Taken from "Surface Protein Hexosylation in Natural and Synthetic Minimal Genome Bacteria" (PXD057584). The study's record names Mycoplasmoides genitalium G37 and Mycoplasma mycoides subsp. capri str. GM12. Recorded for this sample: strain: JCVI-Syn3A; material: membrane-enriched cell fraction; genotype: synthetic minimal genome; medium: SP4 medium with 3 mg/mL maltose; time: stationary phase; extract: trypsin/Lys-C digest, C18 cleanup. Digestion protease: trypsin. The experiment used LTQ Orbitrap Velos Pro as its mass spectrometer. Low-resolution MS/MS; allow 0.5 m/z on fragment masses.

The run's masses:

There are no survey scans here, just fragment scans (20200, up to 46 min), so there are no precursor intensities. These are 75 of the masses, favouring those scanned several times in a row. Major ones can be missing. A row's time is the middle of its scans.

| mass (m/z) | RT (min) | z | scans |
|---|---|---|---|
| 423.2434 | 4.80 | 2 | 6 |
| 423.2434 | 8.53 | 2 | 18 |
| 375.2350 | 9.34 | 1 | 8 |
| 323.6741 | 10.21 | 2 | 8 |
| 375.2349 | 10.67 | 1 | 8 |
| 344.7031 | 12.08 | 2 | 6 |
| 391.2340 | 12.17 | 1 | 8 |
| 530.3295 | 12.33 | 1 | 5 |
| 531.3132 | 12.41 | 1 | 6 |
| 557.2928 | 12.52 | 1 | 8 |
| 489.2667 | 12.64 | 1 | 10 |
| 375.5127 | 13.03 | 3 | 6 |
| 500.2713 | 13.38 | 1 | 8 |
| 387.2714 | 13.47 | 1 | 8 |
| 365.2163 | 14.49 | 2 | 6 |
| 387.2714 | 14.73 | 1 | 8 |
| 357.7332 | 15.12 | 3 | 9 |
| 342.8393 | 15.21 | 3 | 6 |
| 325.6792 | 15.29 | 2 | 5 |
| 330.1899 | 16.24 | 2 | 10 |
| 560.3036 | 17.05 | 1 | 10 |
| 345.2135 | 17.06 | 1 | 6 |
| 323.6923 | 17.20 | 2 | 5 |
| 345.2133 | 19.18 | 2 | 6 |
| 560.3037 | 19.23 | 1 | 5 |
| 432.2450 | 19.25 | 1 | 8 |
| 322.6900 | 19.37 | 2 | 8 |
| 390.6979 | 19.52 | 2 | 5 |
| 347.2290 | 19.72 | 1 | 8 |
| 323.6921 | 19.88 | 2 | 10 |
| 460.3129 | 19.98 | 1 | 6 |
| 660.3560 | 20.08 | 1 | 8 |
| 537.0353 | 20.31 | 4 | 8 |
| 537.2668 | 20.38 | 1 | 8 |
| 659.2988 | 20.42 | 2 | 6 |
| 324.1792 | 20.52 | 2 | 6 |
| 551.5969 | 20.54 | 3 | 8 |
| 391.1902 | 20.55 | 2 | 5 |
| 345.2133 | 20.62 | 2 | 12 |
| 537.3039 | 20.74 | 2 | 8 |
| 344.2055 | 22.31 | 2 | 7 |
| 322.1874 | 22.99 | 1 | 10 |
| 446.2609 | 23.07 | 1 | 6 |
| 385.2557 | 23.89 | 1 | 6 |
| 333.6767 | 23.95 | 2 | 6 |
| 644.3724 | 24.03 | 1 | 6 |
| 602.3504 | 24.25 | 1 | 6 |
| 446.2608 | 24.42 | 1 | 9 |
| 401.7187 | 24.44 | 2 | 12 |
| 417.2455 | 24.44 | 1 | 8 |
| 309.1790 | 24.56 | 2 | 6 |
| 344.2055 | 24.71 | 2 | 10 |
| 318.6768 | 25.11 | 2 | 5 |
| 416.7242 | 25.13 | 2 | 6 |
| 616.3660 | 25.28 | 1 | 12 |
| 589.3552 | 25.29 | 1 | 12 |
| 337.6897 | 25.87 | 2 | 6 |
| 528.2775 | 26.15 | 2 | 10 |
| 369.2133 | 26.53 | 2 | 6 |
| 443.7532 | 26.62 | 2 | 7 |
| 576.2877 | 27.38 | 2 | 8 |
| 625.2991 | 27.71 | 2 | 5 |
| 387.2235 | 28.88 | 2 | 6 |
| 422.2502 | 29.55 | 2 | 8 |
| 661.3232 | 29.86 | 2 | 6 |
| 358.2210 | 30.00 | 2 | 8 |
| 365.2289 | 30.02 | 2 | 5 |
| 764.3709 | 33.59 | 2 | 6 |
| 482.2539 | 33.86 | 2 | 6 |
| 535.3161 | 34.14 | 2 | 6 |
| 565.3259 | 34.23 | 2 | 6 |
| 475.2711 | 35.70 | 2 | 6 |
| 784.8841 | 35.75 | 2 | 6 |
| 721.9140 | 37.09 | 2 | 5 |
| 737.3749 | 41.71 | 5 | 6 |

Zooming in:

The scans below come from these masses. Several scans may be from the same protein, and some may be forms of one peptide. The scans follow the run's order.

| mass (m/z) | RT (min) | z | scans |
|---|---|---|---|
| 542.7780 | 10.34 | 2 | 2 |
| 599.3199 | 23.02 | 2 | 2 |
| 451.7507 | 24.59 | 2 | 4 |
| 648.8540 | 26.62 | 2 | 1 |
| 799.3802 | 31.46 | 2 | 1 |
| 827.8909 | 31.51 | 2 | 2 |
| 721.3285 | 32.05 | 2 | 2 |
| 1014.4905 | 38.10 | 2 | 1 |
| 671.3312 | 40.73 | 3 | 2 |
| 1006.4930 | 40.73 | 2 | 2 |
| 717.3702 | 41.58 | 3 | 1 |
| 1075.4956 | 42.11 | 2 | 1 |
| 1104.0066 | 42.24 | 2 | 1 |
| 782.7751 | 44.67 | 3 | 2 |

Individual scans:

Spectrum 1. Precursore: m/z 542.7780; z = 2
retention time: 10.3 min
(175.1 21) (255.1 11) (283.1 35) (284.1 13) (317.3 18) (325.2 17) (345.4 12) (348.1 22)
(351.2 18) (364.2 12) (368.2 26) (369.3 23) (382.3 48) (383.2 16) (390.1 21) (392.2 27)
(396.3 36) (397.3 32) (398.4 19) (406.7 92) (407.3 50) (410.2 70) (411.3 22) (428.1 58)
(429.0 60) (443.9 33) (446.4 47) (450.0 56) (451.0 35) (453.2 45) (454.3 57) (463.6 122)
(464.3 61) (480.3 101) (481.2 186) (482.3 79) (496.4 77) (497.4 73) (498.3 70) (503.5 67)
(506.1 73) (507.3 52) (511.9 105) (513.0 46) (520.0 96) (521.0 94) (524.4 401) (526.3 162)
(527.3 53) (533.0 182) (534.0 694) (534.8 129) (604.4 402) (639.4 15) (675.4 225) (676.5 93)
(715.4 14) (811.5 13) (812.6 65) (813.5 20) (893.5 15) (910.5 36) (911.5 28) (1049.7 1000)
Peptide call: GTNHAGTTAVR, probability 99%
Source protein: NADH oxidase (TS59_0297, A0AAE2EHJ7, Mycoplasma mycoides)
Matched peaks:
* 534.0 = parent-18^2
* 604.4 = y6
* 675.4 = y7
* 481.2 = b5
* 463.6 = y9^2
* 676.5 = y7 isotope
* 406.7 = y8^2 or b9^2
* 482.3 = b5 isotope
* 410.2 = b4
* 464.3 = b5-17
* 382.3 = a4
* 446.4 = y4
* 453.2 = a5
* 910.5 = b10
* 392.2 = b4-18
* 411.3 = b4 isotope
* 175.1 = y1
* 345.4 = y3
* 255.1 = b3-18

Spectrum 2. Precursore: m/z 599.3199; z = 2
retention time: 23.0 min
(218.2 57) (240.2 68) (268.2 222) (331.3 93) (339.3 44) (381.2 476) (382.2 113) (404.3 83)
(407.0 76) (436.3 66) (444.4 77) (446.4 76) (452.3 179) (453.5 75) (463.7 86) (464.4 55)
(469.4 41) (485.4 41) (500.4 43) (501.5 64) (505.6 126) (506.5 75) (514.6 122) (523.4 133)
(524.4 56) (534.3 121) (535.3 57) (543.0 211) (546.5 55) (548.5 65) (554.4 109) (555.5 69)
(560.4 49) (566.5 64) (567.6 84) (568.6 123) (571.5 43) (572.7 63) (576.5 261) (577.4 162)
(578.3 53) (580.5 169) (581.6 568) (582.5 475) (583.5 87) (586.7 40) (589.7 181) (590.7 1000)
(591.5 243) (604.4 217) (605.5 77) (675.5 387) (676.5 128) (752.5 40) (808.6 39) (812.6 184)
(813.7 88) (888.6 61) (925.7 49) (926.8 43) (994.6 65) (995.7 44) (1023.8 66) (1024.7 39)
Compared with scan 1, the neutral mass is about 113.08 Da heavier. Shared peaks include that scan's y4, y6, y7 and y9^2. Shifted by that mass: that scan's b4 to 523.4 (b5 here).
Peptide call: LGTNHAGTTAVR, probability 99%
Source protein: NADH oxidase (TS59_0297, A0AAE2EHJ7, Mycoplasma mycoides)
Matched peaks:
* 590.7 = parent-18^2
* 675.5 = y7
* 576.5 = b6-18
* 604.4 = y6
* 543.0 = y11^2
* 812.6 = y8
* 523.4 = b5
* 676.5 = y7 isotope
* 505.6 = b5-18 or y10-18^2
* 514.6 = y10^2
* 813.7 = y8 isotope
* 463.7 = y9^2
* 605.5 = y6 isotope
* 446.4 = y4
* 407.0 = y8^2
* 524.4 = b5 isotope
* 752.5 = b8

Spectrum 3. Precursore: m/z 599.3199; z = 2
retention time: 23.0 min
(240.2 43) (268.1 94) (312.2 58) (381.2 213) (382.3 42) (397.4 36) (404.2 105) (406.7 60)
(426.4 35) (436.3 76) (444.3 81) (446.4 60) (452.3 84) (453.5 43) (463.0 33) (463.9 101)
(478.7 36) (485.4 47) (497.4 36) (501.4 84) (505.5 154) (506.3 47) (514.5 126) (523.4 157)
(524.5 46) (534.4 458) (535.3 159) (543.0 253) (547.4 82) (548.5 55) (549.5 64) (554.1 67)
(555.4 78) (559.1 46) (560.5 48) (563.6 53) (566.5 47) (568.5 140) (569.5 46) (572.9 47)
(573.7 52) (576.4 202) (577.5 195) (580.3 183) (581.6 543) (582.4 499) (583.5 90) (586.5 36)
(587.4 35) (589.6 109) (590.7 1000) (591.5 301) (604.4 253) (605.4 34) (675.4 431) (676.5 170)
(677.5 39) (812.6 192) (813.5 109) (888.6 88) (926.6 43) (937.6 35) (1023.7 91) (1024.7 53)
The same precursor as scan 2 and at about the same time. The peaks in common include scan 2's b5, y4, y6, y7, y8, y9^2, y10^2 and y11^2.
Peptide call: LGTNHAGTTAVR, probability 99%
Source protein: NADH oxidase (TS59_0297, A0AAE2EHJ7, Mycoplasma mycoides)
Matched peaks:
* 590.7 = parent-18^2
* 675.4 = y7
* 543.0 = y11^2
* 604.4 = y6
* 576.4 = b6-18
* 812.6 = y8
* 676.5 = y7 isotope
* 523.4 = b5
* 505.5 = y10-18^2 or b5-18
* 514.5 = y10^2
* 813.5 = y8 isotope
* 463.9 = y9^2
* 1023.7 = b11
* 547.4 = y5
* 446.4 = y4
* 1024.7 = b11 isotope
* 524.5 = b5 isotope
* 926.6 = y9
* 586.5 = y6-18
* 605.4 = y6 isotope

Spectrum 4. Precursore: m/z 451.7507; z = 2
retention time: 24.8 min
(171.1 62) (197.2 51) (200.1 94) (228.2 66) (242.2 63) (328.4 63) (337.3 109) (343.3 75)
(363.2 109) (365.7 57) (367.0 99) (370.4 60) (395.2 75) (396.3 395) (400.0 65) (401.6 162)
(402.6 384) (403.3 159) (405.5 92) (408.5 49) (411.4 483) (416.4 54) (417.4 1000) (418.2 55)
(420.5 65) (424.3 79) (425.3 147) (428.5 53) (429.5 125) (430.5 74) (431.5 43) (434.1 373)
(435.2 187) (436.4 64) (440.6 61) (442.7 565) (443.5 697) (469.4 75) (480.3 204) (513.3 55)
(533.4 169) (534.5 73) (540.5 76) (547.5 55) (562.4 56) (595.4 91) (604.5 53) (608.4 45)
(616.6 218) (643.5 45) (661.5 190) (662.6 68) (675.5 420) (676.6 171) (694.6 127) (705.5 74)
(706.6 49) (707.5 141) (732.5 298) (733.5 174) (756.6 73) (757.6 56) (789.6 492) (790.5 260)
Peptide call: IGAQVASEK, probability 99%
Source protein: NADH oxidase (TS59_0297, A0AAE2EHJ7, Mycoplasma mycoides)
Matched peaks:
* 442.7 = parent-18^2
* 789.6 = y8
* 434.1 = y4
* 732.5 = y7
* 790.5 = y8 isotope
* 661.5 = y6
* 733.5 = y7 isotope
* 533.4 = y5
* 363.2 = y3
* 367.0 = y7^2
* 540.5 = b6
* 469.4 = b5
* 534.5 = y5 isotope
* 756.6 = b8
* 662.6 = y6 isotope
* 242.2 = b3
* 370.4 = b4
* 416.4 = y4-18
* 643.5 = y6-18

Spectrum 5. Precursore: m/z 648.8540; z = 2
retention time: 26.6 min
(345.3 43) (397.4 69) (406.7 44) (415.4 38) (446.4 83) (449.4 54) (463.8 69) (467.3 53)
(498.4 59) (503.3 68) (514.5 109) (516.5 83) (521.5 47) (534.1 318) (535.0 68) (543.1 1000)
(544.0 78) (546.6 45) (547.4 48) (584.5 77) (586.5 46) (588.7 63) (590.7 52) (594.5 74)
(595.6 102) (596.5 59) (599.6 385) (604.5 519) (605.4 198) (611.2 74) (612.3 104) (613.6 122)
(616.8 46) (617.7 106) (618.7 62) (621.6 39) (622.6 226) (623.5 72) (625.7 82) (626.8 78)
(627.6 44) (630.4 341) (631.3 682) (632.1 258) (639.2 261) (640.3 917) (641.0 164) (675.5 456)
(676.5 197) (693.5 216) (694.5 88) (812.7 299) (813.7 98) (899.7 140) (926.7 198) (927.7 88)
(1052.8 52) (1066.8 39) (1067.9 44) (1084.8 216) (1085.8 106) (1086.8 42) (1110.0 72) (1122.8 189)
Compared with scan 2, this peptide measures about 99.07 Da heavier. The peaks in common include that scan's y4, y6, y7, y8, y10^2 and y11^2. Moved by the same mass: scan 2's b5 to 622.6 (b6 here).
Peptide call: VLGTNHAGTTAVR, probability 99%
Source protein: NADH oxidase (TS59_0297, A0AAE2EHJ7, Mycoplasma mycoides)
Matched peaks:
* 543.1 = y11^2
* 640.3 = parent-18^2
* 604.5 = y6
* 675.5 = y7
* 599.6 = y12^2
* 534.1 = y11-18^2
* 812.7 = y8
* 622.6 = b6
* 1084.8 = y11
* 693.5 = b7
* 926.7 = y9
* 1122.8 = b12
* 514.5 = y10^2
* 1085.8 = y11 isotope
* 813.7 = y8 isotope
* 927.7 = y9 isotope
* 694.5 = b7 isotope
* 446.4 = y4
* 594.5 = a6
* 623.5 = b6 isotope
* 547.4 = y5
* 586.5 = y6-18
* 345.3 = y3

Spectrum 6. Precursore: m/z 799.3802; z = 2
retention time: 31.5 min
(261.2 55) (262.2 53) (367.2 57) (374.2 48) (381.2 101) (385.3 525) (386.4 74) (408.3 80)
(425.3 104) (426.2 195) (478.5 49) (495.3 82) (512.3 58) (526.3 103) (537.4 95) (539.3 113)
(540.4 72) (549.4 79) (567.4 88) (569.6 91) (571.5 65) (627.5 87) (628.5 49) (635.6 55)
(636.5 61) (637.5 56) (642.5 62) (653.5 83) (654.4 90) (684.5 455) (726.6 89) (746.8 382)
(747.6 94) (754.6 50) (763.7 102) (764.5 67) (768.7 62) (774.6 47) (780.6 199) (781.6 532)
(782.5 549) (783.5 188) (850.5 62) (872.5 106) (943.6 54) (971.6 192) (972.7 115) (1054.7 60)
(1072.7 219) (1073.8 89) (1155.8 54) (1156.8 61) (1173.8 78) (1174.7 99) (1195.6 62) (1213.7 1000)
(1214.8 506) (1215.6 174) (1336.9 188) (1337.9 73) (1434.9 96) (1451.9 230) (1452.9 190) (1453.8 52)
Peptide call: RLDPTC(cam)EVTTYDK, probability 99%
Source protein: NADH oxidase (TS59_0297, A0AAE2EHJ7, Mycoplasma mycoides)
Matched peaks:
* 1213.7 = y10
* 385.3 = b3
* 1214.8 = y10 isotope
* 1451.9 = b12
* 1072.7 = b9
* 971.6 = b8
* 1452.9 = b12 isotope
* 1336.9 = b11
* 972.7 = b8 isotope
* 872.5 = b7
* 425.3 = y3
* 526.3 = y4
* 1434.9 = b12-17
* 726.6 = y6
* 1073.8 = b9 isotope
* 627.5 = y5
* 408.3 = y3-17
* 1173.8 = b10
* 386.4 = b3 isotope
* 1337.9 = b11 isotope
* 1195.6 = y10-18
* 1156.8 = b10-17
* 1054.7 = b9-18
* 367.2 = b3-18
* 943.6 = a8
* 1155.8 = b10-18

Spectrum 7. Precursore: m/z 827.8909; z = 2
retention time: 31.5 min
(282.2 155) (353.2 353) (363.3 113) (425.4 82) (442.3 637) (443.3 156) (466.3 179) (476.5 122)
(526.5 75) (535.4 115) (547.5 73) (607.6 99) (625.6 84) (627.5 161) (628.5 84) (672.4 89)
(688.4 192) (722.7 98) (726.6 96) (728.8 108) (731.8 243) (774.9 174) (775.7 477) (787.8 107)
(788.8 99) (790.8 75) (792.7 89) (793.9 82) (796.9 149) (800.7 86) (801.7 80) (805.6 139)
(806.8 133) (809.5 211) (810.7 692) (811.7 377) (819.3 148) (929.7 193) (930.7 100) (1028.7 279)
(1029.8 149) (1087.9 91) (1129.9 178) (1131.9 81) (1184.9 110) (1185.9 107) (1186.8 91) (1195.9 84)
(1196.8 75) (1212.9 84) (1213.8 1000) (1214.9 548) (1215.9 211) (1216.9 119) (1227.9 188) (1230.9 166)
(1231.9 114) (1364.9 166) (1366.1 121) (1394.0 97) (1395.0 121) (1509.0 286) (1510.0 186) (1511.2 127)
Peptide call: (cam)-RLDPTC(cam)EVTTYDK, probability 45%; RLD(cam)PTC(cam)EVTTYDK, probability 20%
These differ only in where the modification sits.
Source protein: NADH oxidase (TS59_0297, A0AAE2EHJ7, Mycoplasma mycoides), if the peptide is right
Matched peaks under the best match:
* 1213.8 = y10
* 442.3 = b3
* 1214.9 = y10 isotope
* 1509.0 = b12
* 1028.7 = b8
* 929.7 = b7
* 1510.0 = b12 isotope
* 1129.9 = b9
* 1230.9 = b10
* 627.5 = y5
* 443.3 = b3 isotope
* 1029.8 = b8 isotope
* 819.3 = parent-18^2
* 1231.9 = b10 isotope
* 930.7 = b7 isotope
* 1394.0 = b11
* 726.6 = y6
* 800.7 = b6
* 1212.9 = b10-18
* 1195.9 = y10-18
* 628.5 = y5 isotope
* 425.4 = y3 or b3-17
* 526.5 = y4

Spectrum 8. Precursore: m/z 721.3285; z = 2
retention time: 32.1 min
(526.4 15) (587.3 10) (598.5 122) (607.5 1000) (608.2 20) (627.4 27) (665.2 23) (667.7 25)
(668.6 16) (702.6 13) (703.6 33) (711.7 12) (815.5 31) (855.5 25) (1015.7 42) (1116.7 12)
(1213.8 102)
Against scan 6, this peptide measures about 156.10 Da lighter. Shared peaks include that scan's y4, y5 and y10. Shifted by that mass: scan 6's b8 to 815.5 (b7 here).
Peptide call: LDPTC(cam)EVTTYDK, probability 99%
Source protein: NADH oxidase (TS59_0297, A0AAE2EHJ7, Mycoplasma mycoides)
Matched peaks:
* 607.5 = y10^2
* 598.5 = y10-18^2
* 1213.8 = y10
* 1015.7 = y8
* 815.5 = b7
* 627.4 = y5
* 855.5 = y7
* 665.2 = y11^2
* 526.4 = y4
* 587.3 = b5

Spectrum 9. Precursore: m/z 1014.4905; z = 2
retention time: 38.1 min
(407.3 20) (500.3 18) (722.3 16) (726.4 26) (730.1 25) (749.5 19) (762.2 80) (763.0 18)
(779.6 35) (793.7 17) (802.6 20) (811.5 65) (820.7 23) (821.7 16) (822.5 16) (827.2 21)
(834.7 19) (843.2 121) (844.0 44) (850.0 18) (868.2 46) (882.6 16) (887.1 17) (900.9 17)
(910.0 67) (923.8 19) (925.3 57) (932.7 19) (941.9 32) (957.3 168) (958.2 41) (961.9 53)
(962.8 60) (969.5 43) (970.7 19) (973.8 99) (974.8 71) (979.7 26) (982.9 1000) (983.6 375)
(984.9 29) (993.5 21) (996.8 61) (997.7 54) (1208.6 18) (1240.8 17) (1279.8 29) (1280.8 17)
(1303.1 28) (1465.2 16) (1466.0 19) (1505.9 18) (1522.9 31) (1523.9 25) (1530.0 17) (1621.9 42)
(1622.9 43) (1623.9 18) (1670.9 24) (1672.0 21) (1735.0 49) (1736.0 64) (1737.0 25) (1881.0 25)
Peptide call: DLDRPEFM(ox)STANEVLFK, probability 99%
Source protein: NADH oxidase (TS59_0297, A0AAE2EHJ7, Mycoplasma mycoides)
Matched peaks:
* 957.3 = y16^2
* 843.2 = y14^2
* 762.2 = b13^2
* 1736.0 = b15 isotope
* 1735.0 = b15
* 868.2 = b15^2
* 1622.9 = b14 isotope
* 1621.9 = b14
* 1522.9 = b13
* 1279.8 = b11
* 726.4 = b6
* 1523.9 = b13 isotope
* 820.7 = y7
* 407.3 = y3
* 1280.8 = b11 isotope

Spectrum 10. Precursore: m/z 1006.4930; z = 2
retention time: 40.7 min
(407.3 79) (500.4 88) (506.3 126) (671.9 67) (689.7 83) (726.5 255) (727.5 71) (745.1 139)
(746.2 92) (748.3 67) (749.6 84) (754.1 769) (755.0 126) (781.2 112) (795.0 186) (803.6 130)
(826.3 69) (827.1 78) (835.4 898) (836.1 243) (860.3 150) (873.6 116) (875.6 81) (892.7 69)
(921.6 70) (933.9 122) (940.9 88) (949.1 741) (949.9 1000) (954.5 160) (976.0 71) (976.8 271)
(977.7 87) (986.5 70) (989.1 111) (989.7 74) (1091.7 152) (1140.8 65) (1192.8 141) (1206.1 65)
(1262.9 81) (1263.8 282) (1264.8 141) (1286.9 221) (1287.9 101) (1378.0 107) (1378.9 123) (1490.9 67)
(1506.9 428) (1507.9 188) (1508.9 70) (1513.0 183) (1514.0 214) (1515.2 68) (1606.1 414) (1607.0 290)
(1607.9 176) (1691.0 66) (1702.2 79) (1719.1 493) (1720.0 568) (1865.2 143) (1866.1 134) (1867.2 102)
Compared with scan 9, the neutral mass is about 15.99 Da lighter. The peaks in common include that scan's b6 and y3. Shifted by that mass, divided by the ion's charge: scan 9's b11 to 1263.8, b13 to 1506.9, b13^2 to 754.1, b14 to 1606.1, b15 to 1719.1.
Peptide call: DLDRPEFMSTANEVLFK, probability 99%
Source protein: NADH oxidase (TS59_0297, A0AAE2EHJ7, Mycoplasma mycoides)
Matched peaks:
* 835.4 = y14^2
* 754.1 = b13^2
* 949.1 = y16^2
* 1720.0 = b15 isotope
* 1719.1 = b15
* 1506.9 = b13
* 1606.1 = b14
* 1607.0 = b14 isotope
* 1263.8 = b11
* 726.5 = b6
* 1286.9 = y11
* 1514.0 = y13 isotope
* 1507.9 = b13 isotope
* 1513.0 = y13
* 1091.7 = b9
* 860.3 = b15^2
* 1192.8 = b10
* 1264.8 = b11 isotope
* 1866.1 = b16
* 803.6 = b14^2 or y7-17
* 933.9 = b16^2
* 873.6 = b7
* 1867.2 = b16 isotope
* 1287.9 = y11 isotope
* 500.4 = b4
* 749.6 = y6
* 689.7 = b12^2
* 1702.2 = b15-17
* 407.3 = y3
* 727.5 = b6 isotope
* 921.6 = y8
* 826.3 = y14-18^2
* 892.7 = y15^2
* 748.3 = y13-18^2
* 1691.0 = a15

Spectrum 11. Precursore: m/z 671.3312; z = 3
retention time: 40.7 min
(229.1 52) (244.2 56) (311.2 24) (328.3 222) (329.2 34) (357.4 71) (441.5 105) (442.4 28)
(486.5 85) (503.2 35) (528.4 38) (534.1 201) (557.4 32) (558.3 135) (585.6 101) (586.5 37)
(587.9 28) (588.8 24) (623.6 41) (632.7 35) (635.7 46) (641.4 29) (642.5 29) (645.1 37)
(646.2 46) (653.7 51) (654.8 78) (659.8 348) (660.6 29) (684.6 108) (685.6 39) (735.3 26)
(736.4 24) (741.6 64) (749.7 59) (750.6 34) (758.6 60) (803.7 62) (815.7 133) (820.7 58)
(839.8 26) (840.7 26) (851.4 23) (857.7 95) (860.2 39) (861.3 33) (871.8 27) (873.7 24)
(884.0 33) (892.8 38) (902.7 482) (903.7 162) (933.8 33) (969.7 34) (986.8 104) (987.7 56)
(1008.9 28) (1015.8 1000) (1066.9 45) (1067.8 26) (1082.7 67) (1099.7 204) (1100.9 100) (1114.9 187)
Peptide call: DLDRPEFMSTANEVLFK, probability 90%
Source protein: NADH oxidase (TS59_0297, A0AAE2EHJ7, Mycoplasma mycoides)
Matched peaks:
* 229.1 = b2

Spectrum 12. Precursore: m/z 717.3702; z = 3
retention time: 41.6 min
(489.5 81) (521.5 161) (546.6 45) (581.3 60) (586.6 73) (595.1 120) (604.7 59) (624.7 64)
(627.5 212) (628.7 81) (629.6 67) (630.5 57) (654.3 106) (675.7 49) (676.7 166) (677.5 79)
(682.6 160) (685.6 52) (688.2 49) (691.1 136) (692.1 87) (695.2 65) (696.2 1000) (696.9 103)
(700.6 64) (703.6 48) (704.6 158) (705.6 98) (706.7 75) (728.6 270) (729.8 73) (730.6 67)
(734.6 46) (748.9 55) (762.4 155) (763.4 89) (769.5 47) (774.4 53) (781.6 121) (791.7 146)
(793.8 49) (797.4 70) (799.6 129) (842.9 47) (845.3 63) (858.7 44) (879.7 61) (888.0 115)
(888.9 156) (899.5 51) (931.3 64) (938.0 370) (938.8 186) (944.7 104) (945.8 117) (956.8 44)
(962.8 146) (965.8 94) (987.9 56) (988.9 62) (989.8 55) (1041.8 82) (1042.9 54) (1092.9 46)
Peptide call: (cam)-GEVKDPNMLFYATPEILR, probability 50%; GE(cam)VKDPNMLFYATPEILR, probability 10%; GEVKD(cam)PNMLFYATPEILR, probability 5%
These differ only in where the modification sits.
Source protein: NADH oxidase (TS59_0297, A0AAE2EHJ7, Mycoplasma mycoides), if the peptide is right
Matched peaks under the best match:
* 728.6 = y6
* 627.5 = y5
* 676.7 = b11^2
* 521.5 = b9^2
* 762.4 = b13^2
* 962.8 = y8
* 799.6 = y7
* 781.6 = y7-18
* 595.1 = b10^2
* 944.7 = y8-18
* 1041.8 = b9
* 729.8 = y6 isotope
* 797.4 = b7
* 1042.9 = b9 isotope
* 734.6 = y12^2

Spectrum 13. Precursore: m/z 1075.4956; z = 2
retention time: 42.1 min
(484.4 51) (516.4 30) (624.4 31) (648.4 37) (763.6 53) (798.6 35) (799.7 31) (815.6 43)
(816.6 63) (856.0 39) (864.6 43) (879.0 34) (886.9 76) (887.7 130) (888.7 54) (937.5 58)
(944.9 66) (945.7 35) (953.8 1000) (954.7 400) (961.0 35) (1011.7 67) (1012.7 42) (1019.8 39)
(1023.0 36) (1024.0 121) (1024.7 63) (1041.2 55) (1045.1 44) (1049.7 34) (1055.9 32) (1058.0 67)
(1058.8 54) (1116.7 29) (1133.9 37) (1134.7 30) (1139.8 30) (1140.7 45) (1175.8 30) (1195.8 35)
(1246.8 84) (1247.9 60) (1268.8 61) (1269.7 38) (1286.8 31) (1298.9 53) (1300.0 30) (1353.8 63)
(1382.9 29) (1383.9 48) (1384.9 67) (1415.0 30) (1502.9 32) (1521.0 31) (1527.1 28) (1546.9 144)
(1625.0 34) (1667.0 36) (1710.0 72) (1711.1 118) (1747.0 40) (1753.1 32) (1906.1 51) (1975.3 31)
Peptide call: IMPVYYDQEFTDLMQEK, probability 99%
Source protein: NADH oxidase (TS59_0297, A0AAE2EHJ7, Mycoplasma mycoides)
Matched peaks:
* 953.8 = y15^2
* 1546.9 = y12
* 1710.0 = y13
* 1011.7 = y8
* 763.6 = y6
* 1906.1 = y15
* 1383.9 = y11
* 1140.7 = y9
* 1012.7 = y8 isotope
* 1747.0 = b14
* 1502.9 = b12
* 1286.8 = b10
* 1139.8 = b9

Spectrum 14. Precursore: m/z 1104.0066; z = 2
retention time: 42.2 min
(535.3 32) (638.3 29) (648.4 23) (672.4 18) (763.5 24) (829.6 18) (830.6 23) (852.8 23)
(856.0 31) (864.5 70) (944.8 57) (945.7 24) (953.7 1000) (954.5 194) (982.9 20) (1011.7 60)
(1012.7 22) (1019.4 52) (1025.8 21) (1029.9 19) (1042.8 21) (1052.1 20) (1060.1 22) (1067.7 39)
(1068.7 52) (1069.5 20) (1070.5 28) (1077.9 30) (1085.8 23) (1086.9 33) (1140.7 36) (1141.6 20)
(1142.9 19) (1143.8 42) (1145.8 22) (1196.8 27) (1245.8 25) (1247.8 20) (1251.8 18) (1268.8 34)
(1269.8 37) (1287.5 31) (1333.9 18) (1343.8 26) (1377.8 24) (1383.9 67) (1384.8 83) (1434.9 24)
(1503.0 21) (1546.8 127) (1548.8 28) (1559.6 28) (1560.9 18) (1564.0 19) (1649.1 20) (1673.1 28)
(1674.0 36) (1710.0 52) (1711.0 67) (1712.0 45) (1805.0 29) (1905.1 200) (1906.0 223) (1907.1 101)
Against scan 13, the neutral mass is about 57.02 Da heavier. Recurring here: that scan's y6, y8, y9, y11, y12, y13, y15 and y15^2. Shifted by that mass: scan 13's b9 to 1196.8, b10 to 1343.8.
Peptide call: (cam)-IMPVYYDQEFTDLMQEK, probability 80%
Source protein: NADH oxidase (TS59_0297, A0AAE2EHJ7, Mycoplasma mycoides), if the peptide is right
Matched peaks:
* 953.7 = y15^2
* 1906.0 = y15
* 1546.8 = y12
* 1907.1 = y15 isotope
* 864.5 = y7
* 1383.9 = y11
* 1711.0 = y13 isotope
* 1011.7 = y8
* 1710.0 = y13
* 1019.4 = y16^2
* 1067.7 = b8
* 1140.7 = y9
* 1674.0 = b13 isotope
* 1268.8 = y10
* 535.3 = y4
* 1673.1 = b13
* 1196.8 = b9
* 1343.8 = b10
* 763.5 = y6
* 648.4 = y5
* 1012.7 = y8 isotope
* 1141.6 = y9 isotope

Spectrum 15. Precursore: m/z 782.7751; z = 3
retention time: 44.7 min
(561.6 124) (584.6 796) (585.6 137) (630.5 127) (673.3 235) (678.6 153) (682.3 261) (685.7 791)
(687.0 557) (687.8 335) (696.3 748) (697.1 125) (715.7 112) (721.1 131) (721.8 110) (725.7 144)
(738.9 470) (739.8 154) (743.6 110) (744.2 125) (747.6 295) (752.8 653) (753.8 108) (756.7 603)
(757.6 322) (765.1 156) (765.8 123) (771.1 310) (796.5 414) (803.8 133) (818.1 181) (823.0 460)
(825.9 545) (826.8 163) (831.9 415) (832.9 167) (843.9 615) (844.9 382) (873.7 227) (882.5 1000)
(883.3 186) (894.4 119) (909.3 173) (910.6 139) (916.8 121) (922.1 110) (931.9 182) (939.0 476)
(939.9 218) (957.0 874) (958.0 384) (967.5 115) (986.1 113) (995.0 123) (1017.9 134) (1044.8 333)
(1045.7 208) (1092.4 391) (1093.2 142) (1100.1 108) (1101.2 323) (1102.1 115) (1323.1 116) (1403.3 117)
Peptide call: KFSGIGDIIIC(cam)SVISATPGAVIK, probability 90%
Source protein: Large ribosomal subunit protein uL14 (rplN, Q6MSN5, Mycoplasma mycoides)
Matched peaks:
* 957.0 = y10
* 584.6 = y6
* 685.7 = y7
* 696.3 = b13^2
* 752.8 = b14^2
* 843.9 = y9
* 756.7 = y8
* 831.9 = b16^2
* 958.0 = y10 isotope
* 844.9 = y9 isotope
* 757.6 = y8 isotope
* 931.9 = b9
* 765.1 = y15^2
* 585.6 = y6 isotope
* 995.0 = b20^2

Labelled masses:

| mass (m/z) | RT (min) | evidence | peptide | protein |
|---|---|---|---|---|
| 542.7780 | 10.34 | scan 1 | GTNHAGTTAVR | NADH oxidase (A0AAE2EHJ7) |
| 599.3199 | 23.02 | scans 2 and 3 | LGTNHAGTTAVR | NADH oxidase (A0AAE2EHJ7) |
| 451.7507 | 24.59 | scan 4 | IGAQVASEK | NADH oxidase (A0AAE2EHJ7) |
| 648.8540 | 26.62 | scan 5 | VLGTNHAGTTAVR | NADH oxidase (A0AAE2EHJ7) |
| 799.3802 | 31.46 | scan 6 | RLDPTC(cam)EVTTYDK | NADH oxidase (A0AAE2EHJ7) |
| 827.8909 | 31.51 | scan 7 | (cam)-RLDPTC(cam)EVTTYDK (only a guess) | NADH oxidase (A0AAE2EHJ7), if the peptide is right |
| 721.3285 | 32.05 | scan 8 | LDPTC(cam)EVTTYDK | NADH oxidase (A0AAE2EHJ7) |
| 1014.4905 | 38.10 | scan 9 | DLDRPEFM(ox)STANEVLFK | NADH oxidase (A0AAE2EHJ7) |
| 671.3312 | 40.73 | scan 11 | DLDRPEFMSTANEVLFK | NADH oxidase (A0AAE2EHJ7) |
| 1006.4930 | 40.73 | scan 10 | DLDRPEFMSTANEVLFK | NADH oxidase (A0AAE2EHJ7) |
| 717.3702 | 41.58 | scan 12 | (cam)-GEVKDPNMLFYATPEILR (only a guess) | NADH oxidase (A0AAE2EHJ7), if the peptide is right |
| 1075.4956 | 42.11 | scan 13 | IMPVYYDQEFTDLMQEK | NADH oxidase (A0AAE2EHJ7) |
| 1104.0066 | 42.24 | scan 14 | (cam)-IMPVYYDQEFTDLMQEK (uncertain) | NADH oxidase (A0AAE2EHJ7), if the peptide is right |
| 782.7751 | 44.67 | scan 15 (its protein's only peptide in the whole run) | KFSGIGDIIIC(cam)SVISATPGAVIK | rplN (rests on one peptide) |

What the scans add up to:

- Scans 1, 2, 3, 4, 5, 6, 8, 9, 10, 11 and 13: 8 peptides of NADH oxidase (TS59_0297, A0AAE2EHJ7, Mycoplasma mycoides). These scans cover residues 5-17, 21-33, 184-200, 362-378 and 389-397 of its 454 residues. Scans 7, 12 and 14 may belong here too.